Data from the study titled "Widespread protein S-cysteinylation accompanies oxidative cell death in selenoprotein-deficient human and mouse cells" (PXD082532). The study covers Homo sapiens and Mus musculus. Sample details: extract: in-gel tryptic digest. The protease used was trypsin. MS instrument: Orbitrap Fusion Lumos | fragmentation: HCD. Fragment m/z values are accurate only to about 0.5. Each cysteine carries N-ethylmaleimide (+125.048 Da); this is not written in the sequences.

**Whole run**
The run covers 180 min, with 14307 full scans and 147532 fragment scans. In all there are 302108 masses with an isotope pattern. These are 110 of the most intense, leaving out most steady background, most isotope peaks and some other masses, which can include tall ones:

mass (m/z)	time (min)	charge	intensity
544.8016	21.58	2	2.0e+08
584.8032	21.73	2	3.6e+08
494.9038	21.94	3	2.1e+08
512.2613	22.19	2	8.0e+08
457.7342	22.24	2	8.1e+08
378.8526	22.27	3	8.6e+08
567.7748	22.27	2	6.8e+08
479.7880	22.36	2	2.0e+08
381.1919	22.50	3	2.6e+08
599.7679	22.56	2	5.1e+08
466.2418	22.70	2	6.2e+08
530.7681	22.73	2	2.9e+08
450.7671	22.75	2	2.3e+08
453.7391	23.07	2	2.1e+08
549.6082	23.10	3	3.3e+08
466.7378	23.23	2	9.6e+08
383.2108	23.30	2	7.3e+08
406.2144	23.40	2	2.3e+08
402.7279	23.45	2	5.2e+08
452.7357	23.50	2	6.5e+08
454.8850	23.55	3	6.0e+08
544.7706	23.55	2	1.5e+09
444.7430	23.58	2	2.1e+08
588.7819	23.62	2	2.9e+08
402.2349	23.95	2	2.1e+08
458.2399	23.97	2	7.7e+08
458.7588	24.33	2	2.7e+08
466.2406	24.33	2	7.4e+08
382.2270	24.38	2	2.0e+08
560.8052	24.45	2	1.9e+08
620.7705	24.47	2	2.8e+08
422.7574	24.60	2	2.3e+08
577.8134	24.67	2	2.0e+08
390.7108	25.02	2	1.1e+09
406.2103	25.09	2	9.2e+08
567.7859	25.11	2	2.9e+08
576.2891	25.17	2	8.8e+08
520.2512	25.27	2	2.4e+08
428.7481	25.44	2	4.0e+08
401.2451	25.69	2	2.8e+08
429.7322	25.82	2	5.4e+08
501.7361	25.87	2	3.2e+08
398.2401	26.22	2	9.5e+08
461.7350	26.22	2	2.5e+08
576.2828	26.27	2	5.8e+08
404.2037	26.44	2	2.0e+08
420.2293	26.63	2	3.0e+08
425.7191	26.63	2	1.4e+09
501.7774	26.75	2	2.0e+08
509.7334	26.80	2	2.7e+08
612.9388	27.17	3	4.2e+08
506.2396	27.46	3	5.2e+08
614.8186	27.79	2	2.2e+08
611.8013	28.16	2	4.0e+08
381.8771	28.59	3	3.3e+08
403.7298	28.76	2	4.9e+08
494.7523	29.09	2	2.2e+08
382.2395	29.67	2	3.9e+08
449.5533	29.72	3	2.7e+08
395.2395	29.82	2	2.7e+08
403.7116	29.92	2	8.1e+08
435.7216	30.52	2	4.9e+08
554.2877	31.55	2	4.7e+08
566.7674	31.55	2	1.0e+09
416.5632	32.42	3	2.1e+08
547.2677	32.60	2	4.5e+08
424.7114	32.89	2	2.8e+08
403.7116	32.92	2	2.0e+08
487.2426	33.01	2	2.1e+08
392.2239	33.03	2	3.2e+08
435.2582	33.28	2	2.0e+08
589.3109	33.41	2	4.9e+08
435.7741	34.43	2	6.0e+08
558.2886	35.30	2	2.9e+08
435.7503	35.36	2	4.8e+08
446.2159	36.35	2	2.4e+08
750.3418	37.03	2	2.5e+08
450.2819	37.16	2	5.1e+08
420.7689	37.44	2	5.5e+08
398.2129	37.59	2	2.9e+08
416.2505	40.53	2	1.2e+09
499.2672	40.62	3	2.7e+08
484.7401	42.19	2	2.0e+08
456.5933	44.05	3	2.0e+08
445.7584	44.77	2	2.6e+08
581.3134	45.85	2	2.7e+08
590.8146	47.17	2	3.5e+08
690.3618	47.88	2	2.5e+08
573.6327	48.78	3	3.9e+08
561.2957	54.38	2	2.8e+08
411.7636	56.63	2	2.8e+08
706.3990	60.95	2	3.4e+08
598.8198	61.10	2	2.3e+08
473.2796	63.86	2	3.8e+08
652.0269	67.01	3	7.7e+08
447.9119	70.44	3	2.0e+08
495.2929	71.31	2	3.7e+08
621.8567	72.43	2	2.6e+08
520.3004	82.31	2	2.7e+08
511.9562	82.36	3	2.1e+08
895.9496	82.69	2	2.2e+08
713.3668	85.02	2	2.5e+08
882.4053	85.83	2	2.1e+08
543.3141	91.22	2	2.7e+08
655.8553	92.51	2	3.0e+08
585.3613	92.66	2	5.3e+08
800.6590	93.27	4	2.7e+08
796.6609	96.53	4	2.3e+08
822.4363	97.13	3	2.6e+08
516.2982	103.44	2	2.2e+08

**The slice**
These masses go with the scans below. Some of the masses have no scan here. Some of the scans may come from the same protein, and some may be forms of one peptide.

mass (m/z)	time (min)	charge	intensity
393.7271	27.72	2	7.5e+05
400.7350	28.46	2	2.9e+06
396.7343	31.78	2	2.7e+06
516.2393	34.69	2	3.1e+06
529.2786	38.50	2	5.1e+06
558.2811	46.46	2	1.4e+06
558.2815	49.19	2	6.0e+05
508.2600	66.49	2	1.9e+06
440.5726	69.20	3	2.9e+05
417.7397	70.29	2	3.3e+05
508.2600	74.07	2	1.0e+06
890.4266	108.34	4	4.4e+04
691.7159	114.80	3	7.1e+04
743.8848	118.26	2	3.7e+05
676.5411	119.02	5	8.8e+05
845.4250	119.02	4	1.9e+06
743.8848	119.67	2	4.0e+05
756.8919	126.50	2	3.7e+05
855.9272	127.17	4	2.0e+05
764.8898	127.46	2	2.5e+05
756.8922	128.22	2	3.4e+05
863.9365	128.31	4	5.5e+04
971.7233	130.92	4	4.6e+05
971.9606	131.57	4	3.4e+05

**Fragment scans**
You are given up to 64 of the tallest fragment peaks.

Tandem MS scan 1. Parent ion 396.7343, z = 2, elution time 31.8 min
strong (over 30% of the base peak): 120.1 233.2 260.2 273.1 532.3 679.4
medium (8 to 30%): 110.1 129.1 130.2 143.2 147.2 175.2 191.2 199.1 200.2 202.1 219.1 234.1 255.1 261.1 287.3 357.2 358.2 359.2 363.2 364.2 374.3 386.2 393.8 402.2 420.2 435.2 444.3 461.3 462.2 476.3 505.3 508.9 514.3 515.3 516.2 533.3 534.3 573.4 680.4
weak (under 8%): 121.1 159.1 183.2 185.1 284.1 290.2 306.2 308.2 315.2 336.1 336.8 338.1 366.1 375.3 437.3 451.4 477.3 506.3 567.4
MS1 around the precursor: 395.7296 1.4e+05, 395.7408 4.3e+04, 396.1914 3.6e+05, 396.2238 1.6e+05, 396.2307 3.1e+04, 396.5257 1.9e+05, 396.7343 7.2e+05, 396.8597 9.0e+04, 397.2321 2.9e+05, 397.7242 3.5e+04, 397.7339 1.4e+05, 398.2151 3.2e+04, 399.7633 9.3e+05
Top hit: IFASNLK
Assignment confidence: 99%
Interpreted peaks:
120.1 imm. F
129.1 y1-H2O
147.2 y1
233.2 a2
260.2 y2
261.1 b2
315.2 b3-NH3
357.2 y3-NH3
374.3 y3
461.3 y4
462.2 y4 isotope
515.3 b5-H2O or y5-NH3
532.3 y5
679.4 y6
680.4 y6 isotope

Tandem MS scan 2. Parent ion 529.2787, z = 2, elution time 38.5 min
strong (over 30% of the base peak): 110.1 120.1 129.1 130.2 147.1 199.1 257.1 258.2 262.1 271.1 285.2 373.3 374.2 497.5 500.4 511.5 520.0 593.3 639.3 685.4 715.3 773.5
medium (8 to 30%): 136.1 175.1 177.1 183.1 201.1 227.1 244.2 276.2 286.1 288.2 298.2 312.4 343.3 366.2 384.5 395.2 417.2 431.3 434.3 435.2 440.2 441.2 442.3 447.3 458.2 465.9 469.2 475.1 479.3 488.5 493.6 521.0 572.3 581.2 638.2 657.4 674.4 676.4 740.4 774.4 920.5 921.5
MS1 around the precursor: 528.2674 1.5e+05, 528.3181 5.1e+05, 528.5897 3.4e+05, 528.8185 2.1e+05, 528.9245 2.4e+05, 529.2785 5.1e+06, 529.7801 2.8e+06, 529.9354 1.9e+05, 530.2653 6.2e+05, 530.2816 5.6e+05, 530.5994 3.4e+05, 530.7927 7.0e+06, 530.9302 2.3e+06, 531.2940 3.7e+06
Top hit: HFVGMLPEK
Assignment confidence: 99%
Interpreted peaks:
120.1 imm. F
129.1 y1-H2O
147.1 y1
257.1 a2
276.2 y2
285.2 b2
366.2 b3-H2O
373.3 y3
441.2 b4
520.0 parent-H2O++
572.3 b5
657.4 y6-NH3 or a6
674.4 y6
685.4 b6
773.5 y7
774.4 y7 isotope
920.5 y8

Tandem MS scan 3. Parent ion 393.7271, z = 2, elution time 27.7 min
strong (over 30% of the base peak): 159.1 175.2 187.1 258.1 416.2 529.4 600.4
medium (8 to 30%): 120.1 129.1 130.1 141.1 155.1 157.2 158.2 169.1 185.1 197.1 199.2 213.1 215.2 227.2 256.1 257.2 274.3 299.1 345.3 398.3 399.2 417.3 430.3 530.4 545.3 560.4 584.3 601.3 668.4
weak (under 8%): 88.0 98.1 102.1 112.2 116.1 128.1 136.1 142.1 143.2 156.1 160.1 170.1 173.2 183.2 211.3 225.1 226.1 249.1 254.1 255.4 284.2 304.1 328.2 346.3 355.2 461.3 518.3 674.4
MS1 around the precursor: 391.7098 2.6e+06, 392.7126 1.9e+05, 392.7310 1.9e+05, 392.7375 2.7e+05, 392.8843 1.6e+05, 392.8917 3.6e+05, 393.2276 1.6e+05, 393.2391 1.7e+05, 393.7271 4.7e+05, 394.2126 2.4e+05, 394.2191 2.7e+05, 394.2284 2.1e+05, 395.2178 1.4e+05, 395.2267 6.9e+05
Top hit: DAALAAVR
Assignment confidence: 99%
Interpreted peaks:
88.0 a1
157.2 y1-H2O
159.1 a2
169.1 b2-H2O
175.2 y1
187.1 b2
257.2 y2-NH3
258.1 b3
274.3 y2
328.2 y3-NH3
345.3 y3
416.2 y4
417.3 y4 isotope
529.4 y5
530.4 y5 isotope
600.4 y6
601.3 y6 isotope

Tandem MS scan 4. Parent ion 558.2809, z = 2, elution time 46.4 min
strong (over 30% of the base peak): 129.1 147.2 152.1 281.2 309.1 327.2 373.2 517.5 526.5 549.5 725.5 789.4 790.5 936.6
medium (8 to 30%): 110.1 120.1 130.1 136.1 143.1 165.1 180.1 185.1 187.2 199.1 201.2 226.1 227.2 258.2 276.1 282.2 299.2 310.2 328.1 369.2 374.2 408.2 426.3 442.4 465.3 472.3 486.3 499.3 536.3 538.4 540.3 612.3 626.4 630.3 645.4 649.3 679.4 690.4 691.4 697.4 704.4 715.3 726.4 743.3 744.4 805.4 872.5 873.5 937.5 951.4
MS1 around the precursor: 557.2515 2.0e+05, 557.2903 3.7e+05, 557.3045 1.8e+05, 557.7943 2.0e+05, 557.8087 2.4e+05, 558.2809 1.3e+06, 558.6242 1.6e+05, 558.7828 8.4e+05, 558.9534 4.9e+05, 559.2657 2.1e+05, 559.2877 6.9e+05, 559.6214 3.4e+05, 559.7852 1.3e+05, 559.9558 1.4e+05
Against scan 2, this peptide measures about 58.00 Da heavier. Recurring here: that scan's y1, y2 and y3. Moved by the same mass: scan 2's b5 to 630.3, b6 to 743.3.
Top hit: [+42.0106]-HFVGM[+15.9949]LPEK
Assignment confidence: 85%
Competing matches: anything else, probability 15%
Interpreted peaks:
110.1 imm. H
120.1 imm. F
129.1 y1-H2O
147.2 y1
152.1 a1
180.1 b1
258.2 y2-H2O
276.1 y2
299.2 a2
309.1 b2-H2O
327.2 b2
373.2 y3
374.2 y3 isotope
408.2 b3-H2O
426.3 b3
465.3 b4-H2O
486.3 y4
549.5 parent-H2O++
612.3 b5-H2O
630.3 b5
690.4 y6
691.4 y6 isotope
725.5 b6-H2O
726.4 b6-H2O isotope
743.3 b6
744.4 b6 isotope
789.4 y7
790.5 y7 isotope
936.6 y8
937.5 y8 isotope
951.4 b8-H2O

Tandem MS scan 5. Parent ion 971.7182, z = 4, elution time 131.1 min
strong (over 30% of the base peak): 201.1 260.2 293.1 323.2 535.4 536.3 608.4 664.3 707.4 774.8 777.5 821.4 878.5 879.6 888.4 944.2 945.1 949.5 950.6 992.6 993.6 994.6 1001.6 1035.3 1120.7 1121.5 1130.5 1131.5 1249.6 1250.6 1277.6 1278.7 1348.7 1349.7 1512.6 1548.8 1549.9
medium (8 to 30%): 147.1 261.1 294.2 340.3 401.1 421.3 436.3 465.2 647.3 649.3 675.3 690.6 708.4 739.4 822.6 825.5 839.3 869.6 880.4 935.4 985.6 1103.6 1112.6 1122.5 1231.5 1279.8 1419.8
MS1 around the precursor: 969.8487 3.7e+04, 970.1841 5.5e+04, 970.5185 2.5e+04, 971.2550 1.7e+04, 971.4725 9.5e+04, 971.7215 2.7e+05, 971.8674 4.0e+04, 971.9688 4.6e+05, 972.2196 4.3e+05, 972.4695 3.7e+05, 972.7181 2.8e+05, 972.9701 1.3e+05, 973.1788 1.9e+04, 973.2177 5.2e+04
Top hit: ATPPQIVNGDQYCGDYELFVEAVEQNTLQEFLK
Assignment confidence: 99%
Interpreted peaks:
147.1 y1
260.2 y2
536.3 y4
608.4 b6
647.3 y5-NH3
664.3 y5
707.4 b7
708.4 b7 isotope
777.5 y6
821.4 b8
878.5 y7 or b9
992.6 y8
993.6 b10
994.6 b10 isotope
1103.6 b11-H2O or y9-NH3
1120.7 y9
1249.6 y10
1250.6 y10 isotope
1348.7 y11
1349.7 y11 isotope
1419.8 y12
1512.6 b13
1548.8 y13
1549.9 y13 isotope

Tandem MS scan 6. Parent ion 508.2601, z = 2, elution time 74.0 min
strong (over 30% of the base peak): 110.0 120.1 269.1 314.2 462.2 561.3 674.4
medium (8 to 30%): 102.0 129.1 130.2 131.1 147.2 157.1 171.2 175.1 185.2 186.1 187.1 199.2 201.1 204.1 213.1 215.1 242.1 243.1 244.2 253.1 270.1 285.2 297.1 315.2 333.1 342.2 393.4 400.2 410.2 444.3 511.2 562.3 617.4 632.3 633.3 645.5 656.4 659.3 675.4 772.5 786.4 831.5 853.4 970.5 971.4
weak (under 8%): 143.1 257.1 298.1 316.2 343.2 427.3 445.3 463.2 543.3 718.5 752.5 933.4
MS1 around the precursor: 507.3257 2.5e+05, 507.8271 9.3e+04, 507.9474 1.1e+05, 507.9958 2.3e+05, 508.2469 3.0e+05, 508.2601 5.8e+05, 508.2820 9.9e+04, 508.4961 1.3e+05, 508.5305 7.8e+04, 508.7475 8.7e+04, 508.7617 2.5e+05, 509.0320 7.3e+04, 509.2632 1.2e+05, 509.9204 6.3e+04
Top hit: CIIVEEGK
Assignment confidence: 99%
Interpreted peaks:
129.1 y1-H2O
147.2 y1
187.1 y2-NH3
201.1 a1
204.1 y2
314.2 a2
333.1 y3
342.2 b2
427.3 a3
462.2 y4
463.2 y4 isotope
543.3 y5-H2O
561.3 y5
562.3 y5 isotope
656.4 y6-H2O
674.4 y6
675.4 y6 isotope

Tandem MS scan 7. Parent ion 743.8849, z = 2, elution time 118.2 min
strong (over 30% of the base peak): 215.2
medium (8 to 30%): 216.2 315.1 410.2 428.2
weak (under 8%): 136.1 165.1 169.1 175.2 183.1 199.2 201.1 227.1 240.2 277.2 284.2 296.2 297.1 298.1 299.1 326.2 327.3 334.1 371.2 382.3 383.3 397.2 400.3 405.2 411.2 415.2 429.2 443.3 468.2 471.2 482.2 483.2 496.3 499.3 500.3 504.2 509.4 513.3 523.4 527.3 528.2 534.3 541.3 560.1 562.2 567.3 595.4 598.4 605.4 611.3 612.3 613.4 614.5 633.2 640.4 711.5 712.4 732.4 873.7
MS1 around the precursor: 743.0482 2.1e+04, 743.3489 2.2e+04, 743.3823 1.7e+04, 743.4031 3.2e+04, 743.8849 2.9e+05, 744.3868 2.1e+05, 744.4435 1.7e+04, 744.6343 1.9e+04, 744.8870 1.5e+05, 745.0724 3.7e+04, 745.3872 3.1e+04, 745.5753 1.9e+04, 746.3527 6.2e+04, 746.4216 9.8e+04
Top hit: LGGSLIVAFEGCPV
Assignment confidence: 99%
Interpreted peaks:
215.2 y2
297.1 b4-H2O
315.1 b4
400.3 a5
410.2 b5-H2O
411.2 b5-H2O isotope
428.2 b5
443.3 y3
482.2 y4-H2O
513.3 a6
523.4 b6-H2O
541.3 b6
640.4 b7
711.5 b8

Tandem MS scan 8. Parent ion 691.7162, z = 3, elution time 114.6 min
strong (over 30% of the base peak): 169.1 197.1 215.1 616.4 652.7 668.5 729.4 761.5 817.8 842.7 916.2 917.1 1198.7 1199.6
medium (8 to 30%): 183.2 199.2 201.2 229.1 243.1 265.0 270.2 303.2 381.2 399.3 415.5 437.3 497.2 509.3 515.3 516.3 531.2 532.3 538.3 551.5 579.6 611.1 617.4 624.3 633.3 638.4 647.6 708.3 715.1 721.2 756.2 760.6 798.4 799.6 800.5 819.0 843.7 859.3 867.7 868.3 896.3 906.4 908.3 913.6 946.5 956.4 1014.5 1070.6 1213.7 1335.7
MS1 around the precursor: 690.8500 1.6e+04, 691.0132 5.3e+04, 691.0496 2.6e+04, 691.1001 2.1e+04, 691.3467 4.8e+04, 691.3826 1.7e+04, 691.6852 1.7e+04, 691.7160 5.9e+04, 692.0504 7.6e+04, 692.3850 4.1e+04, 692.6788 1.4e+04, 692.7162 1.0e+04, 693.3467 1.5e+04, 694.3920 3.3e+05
Top hit: ELPVLWHQCLLTLVQR
Assignment confidence: 99%
Interpreted peaks:
215.1 a2
243.1 b2
303.2 y2
515.3 y4
616.4 y5
668.5 y10++
729.4 y6 or b11++
761.5 y11++
817.8 y12++
842.7 y7
867.7 y13++
916.2 y14++
1070.6 y8
1198.7 y9
1199.6 y9 isotope
1335.7 y10

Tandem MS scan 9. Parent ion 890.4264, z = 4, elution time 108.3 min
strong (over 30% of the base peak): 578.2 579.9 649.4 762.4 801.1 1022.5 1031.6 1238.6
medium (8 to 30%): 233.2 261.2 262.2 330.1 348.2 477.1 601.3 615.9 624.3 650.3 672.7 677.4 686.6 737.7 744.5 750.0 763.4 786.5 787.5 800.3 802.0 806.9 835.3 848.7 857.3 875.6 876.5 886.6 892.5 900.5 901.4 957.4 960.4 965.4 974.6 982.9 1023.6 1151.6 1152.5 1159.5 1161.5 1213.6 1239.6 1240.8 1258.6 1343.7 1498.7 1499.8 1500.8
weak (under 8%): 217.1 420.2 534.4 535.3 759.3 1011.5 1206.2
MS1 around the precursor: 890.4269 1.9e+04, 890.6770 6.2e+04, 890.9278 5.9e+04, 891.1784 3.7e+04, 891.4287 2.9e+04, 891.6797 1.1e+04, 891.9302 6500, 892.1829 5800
Top hit: PSHLVDAHTAEVNCLSFNPYSEFILATGSADK
Assignment confidence: 99%
Interpreted peaks:
420.2 y4
477.1 y5
534.4 b5
578.2 y6
579.9 b11++
649.4 y7 or b6
686.6 b13++
744.5 y8-H2O
750.0 y14++
762.4 y8
763.4 y8 isotope
800.3 b14++
806.9 y15++
857.3 b8 or b15++
875.6 y9
900.5 b16++
1011.5 b10-H2O
1022.5 y10
1023.6 y10 isotope
1151.6 y11 or y20++
1238.6 y12
1498.7 y14
1499.8 y14 isotope

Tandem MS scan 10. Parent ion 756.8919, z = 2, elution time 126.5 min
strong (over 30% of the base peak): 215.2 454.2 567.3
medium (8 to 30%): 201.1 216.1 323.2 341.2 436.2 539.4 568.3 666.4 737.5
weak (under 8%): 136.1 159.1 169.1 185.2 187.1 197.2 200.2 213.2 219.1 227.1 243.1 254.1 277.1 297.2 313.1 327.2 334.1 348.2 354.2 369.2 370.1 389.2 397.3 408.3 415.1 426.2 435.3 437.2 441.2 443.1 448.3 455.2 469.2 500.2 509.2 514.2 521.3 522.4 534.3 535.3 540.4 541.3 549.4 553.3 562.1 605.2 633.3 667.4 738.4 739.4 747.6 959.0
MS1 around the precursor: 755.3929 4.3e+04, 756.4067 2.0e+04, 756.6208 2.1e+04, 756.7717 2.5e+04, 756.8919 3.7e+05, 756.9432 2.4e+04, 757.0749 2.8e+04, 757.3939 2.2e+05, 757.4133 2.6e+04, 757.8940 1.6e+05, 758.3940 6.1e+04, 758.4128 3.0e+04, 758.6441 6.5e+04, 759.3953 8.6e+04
Relative to scan 7, the neutral mass is about 26.01 Da heavier. The peaks in common include scan 7's y2 and y3. Moved by the same mass: that scan's b4 to 341.2, b5 to 454.2, b6 to 567.3, b7 to 666.4, b8 to 737.5.
Top hit: [+26.0157]-LGGSLIVAFEGCPV
Assignment confidence: 90%
Interpreted peaks:
169.1 a2
215.2 y2
254.1 b3
313.1 a4
323.2 b4-H2O
341.2 b4
426.2 a5
436.2 b5-H2O
443.1 y3
454.2 b5
455.2 b5 isotope
500.2 y4
539.4 a6
549.4 b6-H2O
567.3 b6
568.3 b6 isotope
666.4 b7
667.4 b7 isotope
737.5 b8
738.4 b8 isotope

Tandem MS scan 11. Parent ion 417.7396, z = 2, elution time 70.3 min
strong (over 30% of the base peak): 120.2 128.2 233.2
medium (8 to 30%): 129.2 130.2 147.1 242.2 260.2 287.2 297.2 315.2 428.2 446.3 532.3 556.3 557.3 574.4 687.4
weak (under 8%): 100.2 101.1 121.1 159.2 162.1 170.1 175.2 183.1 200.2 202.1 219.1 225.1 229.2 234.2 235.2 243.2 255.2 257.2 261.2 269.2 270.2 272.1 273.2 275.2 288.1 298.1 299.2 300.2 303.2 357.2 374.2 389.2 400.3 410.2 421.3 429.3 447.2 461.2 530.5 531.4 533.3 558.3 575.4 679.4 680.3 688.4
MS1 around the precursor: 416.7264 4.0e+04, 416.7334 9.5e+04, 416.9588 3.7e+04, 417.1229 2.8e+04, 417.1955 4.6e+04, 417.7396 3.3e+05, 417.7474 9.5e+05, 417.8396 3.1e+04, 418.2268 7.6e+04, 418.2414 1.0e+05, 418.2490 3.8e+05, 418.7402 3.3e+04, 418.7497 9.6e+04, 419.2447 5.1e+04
Against scan 1, the neutral mass is about 42.01 Da heavier. The peaks in common include that scan's y1, y2, y5 and y6. Moved by the same mass: scan 1's b2 to 303.2.
Top hit: [+42.0106]-IFASNLK
Assignment confidence: 90%
Interpreted peaks:
120.2 imm. F
128.2 a1
130.2 y1-NH3
147.1 y1
242.2 y2-H2O
260.2 y2
275.2 a2
303.2 b2
532.3 y5
533.3 y5 isotope
557.3 b5-H2O
679.4 y6
680.3 y6 isotope

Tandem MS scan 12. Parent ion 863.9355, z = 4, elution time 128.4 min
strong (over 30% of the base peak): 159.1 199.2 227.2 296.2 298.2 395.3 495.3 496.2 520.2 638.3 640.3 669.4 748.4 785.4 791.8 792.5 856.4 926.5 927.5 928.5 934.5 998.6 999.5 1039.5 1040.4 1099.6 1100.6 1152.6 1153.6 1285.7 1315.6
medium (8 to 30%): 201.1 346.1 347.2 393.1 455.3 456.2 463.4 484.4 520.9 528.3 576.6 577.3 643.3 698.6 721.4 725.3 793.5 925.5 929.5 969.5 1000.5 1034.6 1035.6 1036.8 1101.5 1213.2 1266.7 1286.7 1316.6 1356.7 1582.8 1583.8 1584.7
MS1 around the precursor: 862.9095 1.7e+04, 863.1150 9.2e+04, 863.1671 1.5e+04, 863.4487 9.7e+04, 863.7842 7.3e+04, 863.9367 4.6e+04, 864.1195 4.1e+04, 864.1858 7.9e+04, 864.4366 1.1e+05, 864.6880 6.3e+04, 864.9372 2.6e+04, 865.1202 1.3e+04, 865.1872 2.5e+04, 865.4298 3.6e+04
Top hit: IIPALSNWEQILYVTEPEAWTAAAM[+15.9949]YQATR
Assignment confidence: 90%
Interpreted peaks:
159.1 imm. W
199.2 a2
227.2 b2
296.2 a3
347.2 y3
393.1 y6++
395.3 b4
638.3 y5
643.3 y11++
785.4 y6
856.4 y7
927.5 y8
928.5 y8 isotope
998.6 y9
999.5 y9 isotope
1099.6 y10
1100.6 y10 isotope
1152.6 b10
1285.7 y11
1286.7 y11 isotope
1356.7 y12
1582.8 y14
1583.8 y14 isotope

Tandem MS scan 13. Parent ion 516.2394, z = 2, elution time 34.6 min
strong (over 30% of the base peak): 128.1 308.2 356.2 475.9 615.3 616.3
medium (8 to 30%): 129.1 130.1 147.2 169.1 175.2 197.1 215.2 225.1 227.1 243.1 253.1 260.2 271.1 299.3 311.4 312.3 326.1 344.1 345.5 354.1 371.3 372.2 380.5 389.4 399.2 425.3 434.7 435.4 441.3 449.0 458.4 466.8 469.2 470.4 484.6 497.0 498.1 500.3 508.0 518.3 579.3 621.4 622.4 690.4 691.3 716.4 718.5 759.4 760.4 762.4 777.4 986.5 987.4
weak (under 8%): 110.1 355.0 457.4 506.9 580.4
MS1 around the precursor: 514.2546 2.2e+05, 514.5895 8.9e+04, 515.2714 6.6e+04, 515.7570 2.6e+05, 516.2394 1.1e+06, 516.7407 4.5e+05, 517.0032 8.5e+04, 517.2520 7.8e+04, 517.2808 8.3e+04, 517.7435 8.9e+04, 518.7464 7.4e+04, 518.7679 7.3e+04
Top hit: CSTPEEIK
Assignment confidence: 99%
Interpreted peaks:
147.2 y1
260.2 y2
308.2 y5++
371.3 y3-H2O
389.4 y3
399.2 b3-H2O
500.3 y4-H2O
518.3 y4
615.3 y5
616.3 y5 isotope
716.4 y6

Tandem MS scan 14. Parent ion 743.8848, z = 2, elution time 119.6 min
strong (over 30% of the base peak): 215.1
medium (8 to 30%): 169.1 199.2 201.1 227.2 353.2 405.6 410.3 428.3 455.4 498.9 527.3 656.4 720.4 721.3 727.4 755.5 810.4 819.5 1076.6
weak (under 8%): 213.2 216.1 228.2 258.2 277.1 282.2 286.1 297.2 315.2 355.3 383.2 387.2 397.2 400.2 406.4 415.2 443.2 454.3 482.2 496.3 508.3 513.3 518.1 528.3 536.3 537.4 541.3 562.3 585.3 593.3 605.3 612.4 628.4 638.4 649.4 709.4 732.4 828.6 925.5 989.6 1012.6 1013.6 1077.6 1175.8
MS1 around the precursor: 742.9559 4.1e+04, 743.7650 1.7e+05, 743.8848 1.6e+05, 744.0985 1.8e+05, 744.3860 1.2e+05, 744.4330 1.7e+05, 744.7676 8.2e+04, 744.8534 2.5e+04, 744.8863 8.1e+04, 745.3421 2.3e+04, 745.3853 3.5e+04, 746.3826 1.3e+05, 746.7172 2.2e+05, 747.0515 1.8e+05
Same precursor as scan 7. Recurring here: that scan's b4, b5, b6, y2 and y3.
Top hit: LGGSLIVAFEGCPV
Assignment confidence: 90%
Interpreted peaks:
215.1 y2
297.2 b4-H2O
315.2 b4
400.2 a5
410.3 b5-H2O
428.3 b5
443.2 y3
482.2 y4-H2O
513.3 a6
541.3 b6

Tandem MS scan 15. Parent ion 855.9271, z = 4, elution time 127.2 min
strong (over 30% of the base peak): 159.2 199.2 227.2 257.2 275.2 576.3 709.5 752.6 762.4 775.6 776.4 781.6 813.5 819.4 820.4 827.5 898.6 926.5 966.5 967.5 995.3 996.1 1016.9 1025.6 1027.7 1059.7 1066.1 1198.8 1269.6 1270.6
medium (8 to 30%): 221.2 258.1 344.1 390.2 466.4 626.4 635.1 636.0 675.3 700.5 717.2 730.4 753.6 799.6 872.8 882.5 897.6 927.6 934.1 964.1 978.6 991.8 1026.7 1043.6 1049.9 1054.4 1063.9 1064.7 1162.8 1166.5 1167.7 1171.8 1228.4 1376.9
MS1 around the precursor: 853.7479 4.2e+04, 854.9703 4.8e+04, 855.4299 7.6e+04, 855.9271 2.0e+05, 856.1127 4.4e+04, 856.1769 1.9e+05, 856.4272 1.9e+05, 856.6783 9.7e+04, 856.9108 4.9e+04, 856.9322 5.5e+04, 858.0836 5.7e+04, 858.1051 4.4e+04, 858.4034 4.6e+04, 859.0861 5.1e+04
Top hit: [+42.0106]-AIFTGHSAVVEDVAWHLLHESLFGSVADDQK
Assignment confidence: 40%
Competing matches: anything else, probability 60%
Interpreted peaks:
159.2 imm. W
199.2 a2
227.2 b2
257.2 y2-H2O
275.2 y2
390.2 y3
576.3 y5
626.4 b12-H2O++ or b17+++
675.3 y6
709.5 b19+++
717.2 y13++
752.6 b20+++
762.4 y7
781.6 b21+++
799.6 y21+++
813.5 b15++
819.4 y8
820.4 y8 isotope
827.5 b8
898.6 y16++
926.5 b9
927.6 b9 isotope
964.1 y26+++
966.5 y9
967.5 y9 isotope
991.8 y17++
995.3 b18++
1016.9 y28+++
1025.6 b10
1026.7 b10 isotope
1049.9 b29+++
1063.9 b19++
1162.8 b21-H2O++
1166.5 y11
1171.8 b21++
1198.8 y21++
1228.4 b22++
1269.6 b12
1270.6 b12 isotope
1376.9 y25++

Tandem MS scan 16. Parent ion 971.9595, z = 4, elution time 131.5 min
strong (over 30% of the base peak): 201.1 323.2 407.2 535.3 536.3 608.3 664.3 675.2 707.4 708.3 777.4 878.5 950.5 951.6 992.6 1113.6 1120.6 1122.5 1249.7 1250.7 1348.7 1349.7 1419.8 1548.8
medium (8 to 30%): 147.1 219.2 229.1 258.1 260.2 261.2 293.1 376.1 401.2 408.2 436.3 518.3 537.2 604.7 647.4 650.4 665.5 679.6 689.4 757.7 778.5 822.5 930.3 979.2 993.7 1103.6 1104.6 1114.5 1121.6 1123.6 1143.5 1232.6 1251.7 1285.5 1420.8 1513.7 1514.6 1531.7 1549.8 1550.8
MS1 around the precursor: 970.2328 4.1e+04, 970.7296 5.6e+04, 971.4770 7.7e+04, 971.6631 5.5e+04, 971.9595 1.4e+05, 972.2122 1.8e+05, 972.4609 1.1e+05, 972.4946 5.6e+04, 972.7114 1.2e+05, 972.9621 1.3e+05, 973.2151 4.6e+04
Compared with scan 5, this peptide measures about 0.97 Da heavier. Shared peaks include that scan's y5, y6, y8, y9, y10, y11, y12 and y13.
Top hit: ATPPQIVN[+0.9840]GDQYCGDYELFVEAVEQNTLQEFLK
Assignment confidence: 80%
Competing matches: ATPPQIVNGDQ[+0.9840]YCGDYELFVEAVEQNTLQEFLK, probability 5%; anything else, probability 15%
Same sequence; the site is what is uncertain.
Interpreted peaks (best match):
147.1 y1
260.2 y2
407.2 y3
518.3 y4-H2O
536.3 y4
537.2 y4 isotope
608.3 b6
647.4 y5-NH3
664.3 y5
665.5 y5 isotope
689.4 b7-H2O
707.4 b7
708.3 b7 isotope
777.4 y6
778.5 y6 isotope
822.5 b8
878.5 y7
992.6 y8
993.7 y8 isotope
1103.6 y9-NH3
1120.6 y9
1121.6 y9 isotope
1122.5 b11
1123.6 b11 isotope
1232.6 y10-NH3
1249.7 y10
1250.7 y10 isotope
1285.5 b12
1348.7 y11
1349.7 y11 isotope
1419.8 y12
1420.8 y12 isotope
1513.7 b13
1514.6 b13 isotope
1548.8 y13
1549.8 y13 isotope

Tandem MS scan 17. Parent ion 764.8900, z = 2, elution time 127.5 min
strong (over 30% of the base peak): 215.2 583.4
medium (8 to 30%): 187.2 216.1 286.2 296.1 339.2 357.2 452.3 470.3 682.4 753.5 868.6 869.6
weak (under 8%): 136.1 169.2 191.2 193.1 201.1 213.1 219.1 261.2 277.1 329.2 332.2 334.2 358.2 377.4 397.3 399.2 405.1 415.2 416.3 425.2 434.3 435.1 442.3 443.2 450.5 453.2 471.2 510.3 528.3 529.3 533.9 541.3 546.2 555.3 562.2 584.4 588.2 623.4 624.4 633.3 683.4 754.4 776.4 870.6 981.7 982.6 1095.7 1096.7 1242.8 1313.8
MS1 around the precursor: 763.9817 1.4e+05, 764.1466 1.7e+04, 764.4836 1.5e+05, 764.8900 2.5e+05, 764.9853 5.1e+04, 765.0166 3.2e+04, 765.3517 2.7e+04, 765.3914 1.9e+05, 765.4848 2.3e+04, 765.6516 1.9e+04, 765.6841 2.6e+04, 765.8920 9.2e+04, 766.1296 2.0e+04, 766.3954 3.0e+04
Compared with scan 7, the neutral mass is about 42.01 Da heavier. The peaks in common include scan 7's y2 and y3. Moved by the same mass: that scan's b4 to 357.2, b5 to 470.3, b6 to 583.4, b7 to 682.4, b8 to 753.5.
Top hit: [+42.0106]-LGGSLIVAFEGCPV
Assignment confidence: 90%
Interpreted peaks:
213.1 b2
215.2 y2
329.2 a4
339.2 b4-H2O
357.2 b4
358.2 b4 isotope
425.2 y3-H2O
442.3 a5
443.2 y3
452.3 b5-H2O
470.3 b5
471.2 b5 isotope
555.3 a6
583.4 b6
584.4 b6 isotope
682.4 b7
683.4 b7 isotope
753.5 b8
754.4 b8 isotope
776.4 y6

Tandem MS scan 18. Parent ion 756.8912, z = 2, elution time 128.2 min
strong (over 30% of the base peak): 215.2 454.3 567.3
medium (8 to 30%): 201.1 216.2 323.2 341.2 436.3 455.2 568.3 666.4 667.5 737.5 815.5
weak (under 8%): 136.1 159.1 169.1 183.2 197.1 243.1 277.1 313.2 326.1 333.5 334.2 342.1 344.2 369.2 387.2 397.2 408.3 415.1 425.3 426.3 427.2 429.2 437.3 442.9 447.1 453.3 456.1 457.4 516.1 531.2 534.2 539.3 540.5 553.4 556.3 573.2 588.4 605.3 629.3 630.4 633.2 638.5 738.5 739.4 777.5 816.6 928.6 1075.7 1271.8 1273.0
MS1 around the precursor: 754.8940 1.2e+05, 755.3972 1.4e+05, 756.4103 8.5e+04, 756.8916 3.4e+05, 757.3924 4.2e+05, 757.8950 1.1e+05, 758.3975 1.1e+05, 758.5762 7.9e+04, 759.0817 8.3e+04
Same precursor as scan 10, but 2 min later. Shared peaks include scan 10's b4, b5, b6, b7, b8 and y2.
Top hit: [+26.0157]-LGGSLIVAFEGCPV
Assignment confidence: 90%
Interpreted peaks:
169.1 a2
215.2 y2
313.2 a4
323.2 b4-H2O
341.2 b4
425.3 y3-H2O
426.3 a5
436.3 b5-H2O
454.3 b5
455.2 b5 isotope
539.3 a6
567.3 b6
568.3 b6 isotope
629.3 y5
638.5 a7
666.4 b7
667.5 b7 isotope
737.5 b8
738.5 b8 isotope
928.6 y8-H2O

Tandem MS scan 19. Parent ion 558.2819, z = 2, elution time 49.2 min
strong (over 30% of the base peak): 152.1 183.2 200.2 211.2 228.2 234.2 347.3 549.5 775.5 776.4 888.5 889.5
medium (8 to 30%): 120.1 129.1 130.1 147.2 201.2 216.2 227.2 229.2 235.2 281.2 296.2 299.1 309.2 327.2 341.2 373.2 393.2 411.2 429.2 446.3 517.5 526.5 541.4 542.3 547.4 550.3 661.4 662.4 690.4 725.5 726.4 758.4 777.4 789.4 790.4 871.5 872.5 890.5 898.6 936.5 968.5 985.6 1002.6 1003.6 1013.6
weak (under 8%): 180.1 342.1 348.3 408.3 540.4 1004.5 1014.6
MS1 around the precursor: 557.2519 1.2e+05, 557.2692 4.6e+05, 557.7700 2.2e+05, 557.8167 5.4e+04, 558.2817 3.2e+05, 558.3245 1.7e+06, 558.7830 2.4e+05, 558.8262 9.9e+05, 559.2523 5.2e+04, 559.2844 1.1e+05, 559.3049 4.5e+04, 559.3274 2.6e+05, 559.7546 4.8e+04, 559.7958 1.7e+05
Same precursor as scan 4, but 3 min later. Shared peaks include scan 4's b1, b2, y1, y3, y6, y7 and y8.
Top hit: [+42.0106]-HFVGM[+15.9949]LPEK
Assignment confidence: 70%
Competing matches: anything else, probability 30%
Interpreted peaks:
120.1 imm. F
129.1 y1-H2O
147.2 y1
152.1 a1
180.1 b1
299.1 a2
309.2 b2-H2O
327.2 b2
373.2 y3
408.3 b3-H2O
549.5 parent-H2O++
690.4 y6
725.5 b6-H2O
726.4 b6-H2O isotope
789.4 y7
790.4 y7 isotope
936.5 y8

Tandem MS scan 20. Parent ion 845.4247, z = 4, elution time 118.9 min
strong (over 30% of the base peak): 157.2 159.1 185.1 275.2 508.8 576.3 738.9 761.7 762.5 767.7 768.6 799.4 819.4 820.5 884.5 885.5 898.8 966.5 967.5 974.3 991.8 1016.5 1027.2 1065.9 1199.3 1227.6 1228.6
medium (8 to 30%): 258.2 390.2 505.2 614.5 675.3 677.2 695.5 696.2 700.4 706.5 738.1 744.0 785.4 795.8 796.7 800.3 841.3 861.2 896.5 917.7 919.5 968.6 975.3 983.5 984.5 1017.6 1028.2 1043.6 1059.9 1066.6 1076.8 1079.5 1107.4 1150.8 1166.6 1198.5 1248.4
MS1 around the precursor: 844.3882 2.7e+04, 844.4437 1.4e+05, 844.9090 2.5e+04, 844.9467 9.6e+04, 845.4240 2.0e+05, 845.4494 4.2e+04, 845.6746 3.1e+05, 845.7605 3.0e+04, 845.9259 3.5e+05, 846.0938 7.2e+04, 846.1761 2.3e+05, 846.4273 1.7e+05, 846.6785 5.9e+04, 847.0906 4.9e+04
Top hit: AIFTGHSAVVEDVAWHLLHESLFGSVADDQK
Assignment confidence: 99%
Interpreted peaks:
157.2 a2
159.1 imm. W
185.1 b2
258.2 y2-NH3
275.2 y2
390.2 y3
505.2 y4
576.3 y5
614.5 b12++
675.3 y6
695.5 b19+++
767.7 b21+++
785.4 b8
819.4 y8
820.5 y8 isotope
841.3 parent-H2O++++
861.2 b16++
884.5 b9
885.5 b9 isotope
898.8 y16++
917.7 b17++
966.5 y9
967.5 y9 isotope
974.3 b18++
983.5 b10
984.5 b10 isotope
991.8 y17++
1016.5 y28+++
1027.2 y18++
1065.9 y29+++
1076.8 y19++
1079.5 y10
1107.4 b20++
1150.8 b21++
1166.6 y11
1227.6 b12
1228.6 b12 isotope
1248.4 y22++

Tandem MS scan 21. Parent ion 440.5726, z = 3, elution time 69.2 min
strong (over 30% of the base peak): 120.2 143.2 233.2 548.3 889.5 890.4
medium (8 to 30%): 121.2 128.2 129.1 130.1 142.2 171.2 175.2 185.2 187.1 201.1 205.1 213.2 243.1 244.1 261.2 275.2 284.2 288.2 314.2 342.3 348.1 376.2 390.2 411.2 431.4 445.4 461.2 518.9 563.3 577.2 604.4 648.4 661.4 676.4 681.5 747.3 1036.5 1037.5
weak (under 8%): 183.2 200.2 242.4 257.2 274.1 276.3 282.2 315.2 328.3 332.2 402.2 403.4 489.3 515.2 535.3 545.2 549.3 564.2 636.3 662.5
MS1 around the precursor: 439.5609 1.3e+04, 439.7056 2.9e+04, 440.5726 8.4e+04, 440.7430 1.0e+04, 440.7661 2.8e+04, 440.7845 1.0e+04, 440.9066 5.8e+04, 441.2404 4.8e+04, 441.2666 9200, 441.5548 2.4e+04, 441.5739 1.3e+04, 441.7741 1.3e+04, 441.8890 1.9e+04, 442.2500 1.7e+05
Top hit: AVIFCLSADKK
Assignment confidence: 99%
Interpreted peaks:
120.2 imm. F
129.1 y1-H2O
143.2 a2
171.2 b2
257.2 y2-H2O
275.2 y2
284.2 b3
390.2 y3
403.4 a4
445.4 y7++
461.2 y4
518.9 y8++
548.3 y5
549.3 y5 isotope
661.4 y6
662.5 y6 isotope
889.5 y7
890.4 y7 isotope
1036.5 y8
1037.5 y8 isotope

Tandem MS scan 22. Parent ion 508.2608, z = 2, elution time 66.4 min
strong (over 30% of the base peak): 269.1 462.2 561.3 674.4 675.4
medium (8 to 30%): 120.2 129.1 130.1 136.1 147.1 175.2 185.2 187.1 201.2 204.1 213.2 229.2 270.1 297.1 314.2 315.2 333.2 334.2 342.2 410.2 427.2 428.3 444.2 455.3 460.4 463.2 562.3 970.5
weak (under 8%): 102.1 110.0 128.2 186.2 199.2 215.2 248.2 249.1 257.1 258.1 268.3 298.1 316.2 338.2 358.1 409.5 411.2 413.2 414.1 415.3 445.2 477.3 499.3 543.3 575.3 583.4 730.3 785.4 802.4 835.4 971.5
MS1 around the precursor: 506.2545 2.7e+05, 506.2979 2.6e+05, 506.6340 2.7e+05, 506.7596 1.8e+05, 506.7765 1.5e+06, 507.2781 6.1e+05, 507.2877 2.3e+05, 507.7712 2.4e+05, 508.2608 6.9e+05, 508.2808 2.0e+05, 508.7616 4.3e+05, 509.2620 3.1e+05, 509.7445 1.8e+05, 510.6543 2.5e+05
The same precursor as scan 6, but 8 min earlier. Recurring here: that scan's b2, y1, y2, y3, y4, y5 and y6.
Top hit: CIIVEEGK
Assignment confidence: 99%
Interpreted peaks:
129.1 y1-H2O
147.1 y1
187.1 y2-NH3
201.2 a1
204.1 y2
314.2 a2
333.2 y3
342.2 b2
427.2 a3
444.2 y4-H2O
455.3 b3
462.2 y4
463.2 y4 isotope
499.3 parent-H2O++
543.3 y5-H2O
561.3 y5
562.3 y5 isotope
674.4 y6
675.4 y6 isotope

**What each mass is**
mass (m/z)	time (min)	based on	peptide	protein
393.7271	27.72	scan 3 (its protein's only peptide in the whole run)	DAALAAVR	CTU1 (rests on one peptide)
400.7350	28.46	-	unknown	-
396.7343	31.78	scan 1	IFASNLK	BYSL
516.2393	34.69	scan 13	CSTPEEIK	DSTN
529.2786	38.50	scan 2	HFVGMLPEK	DSTN
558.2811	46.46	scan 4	[+42.0106]-HFVGM[+15.9949]LPEK	DSTN
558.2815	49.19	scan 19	[+42.0106]-HFVGM[+15.9949]LPEK (uncertain)	DSTN, if the peptide is right
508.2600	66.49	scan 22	CIIVEEGK	DSTN
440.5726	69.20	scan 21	AVIFCLSADKK	DSTN
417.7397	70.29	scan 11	[+42.0106]-IFASNLK	BYSL
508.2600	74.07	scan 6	CIIVEEGK	DSTN
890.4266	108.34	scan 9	PSHLVDAHTAEVNCLSFNPYSEFILATGSADK	RBBP7
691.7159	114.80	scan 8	ELPVLWHQCLLTLVQR	BYSL
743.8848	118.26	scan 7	LGGSLIVAFEGCPV	DSTN
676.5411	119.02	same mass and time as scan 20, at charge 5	AIFTGHSAVVEDVAWHLLHESLFGSVADDQK	RBBP7
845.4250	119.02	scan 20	AIFTGHSAVVEDVAWHLLHESLFGSVADDQK	RBBP7
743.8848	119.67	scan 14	LGGSLIVAFEGCPV	DSTN
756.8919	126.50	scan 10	[+26.0157]-LGGSLIVAFEGCPV	DSTN
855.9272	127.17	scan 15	[+42.0106]-AIFTGHSAVVEDVAWHLLHESLFGSVADDQK (only a guess)	RBBP7, if the peptide is right
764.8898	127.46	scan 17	[+42.0106]-LGGSLIVAFEGCPV	DSTN
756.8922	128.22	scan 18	[+26.0157]-LGGSLIVAFEGCPV	DSTN
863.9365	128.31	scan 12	IIPALSNWEQILYVTEPEAWTAAAM[+15.9949]YQATR	BYSL
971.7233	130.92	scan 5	ATPPQIVNGDQYCGDYELFVEAVEQNTLQEFLK	SH3BGRL3
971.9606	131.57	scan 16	ATPPQIVN[+0.9840]GDQYCGDYELFVEAVEQNTLQEFLK (site uncertain)	SH3BGRL3

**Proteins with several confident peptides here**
- Scans 1, 8, 11 and 12: 3 peptides of Bystin (BYSL, Q13895, Homo sapiens). These scans cover residues 206-242 and 373-388 of its 437 residues.
- Scans 2, 4, 6, 7, 10, 13, 14, 17, 18, 21 and 22: 5 peptides of Destrin (DSTN, P60981, Homo sapiens). These scans cover residues 23-30, 35-53, 70-78 and 152-165 of its 165 residues. Scan 19 may belong here too.
- Scans 9 and 20: 2 peptides of Histone-binding protein RBBP7 (RBBP7, Q16576, Homo sapiens). These scans cover residues 220-250 and 264-295 of its 425 residues. Scan 15 may belong here too.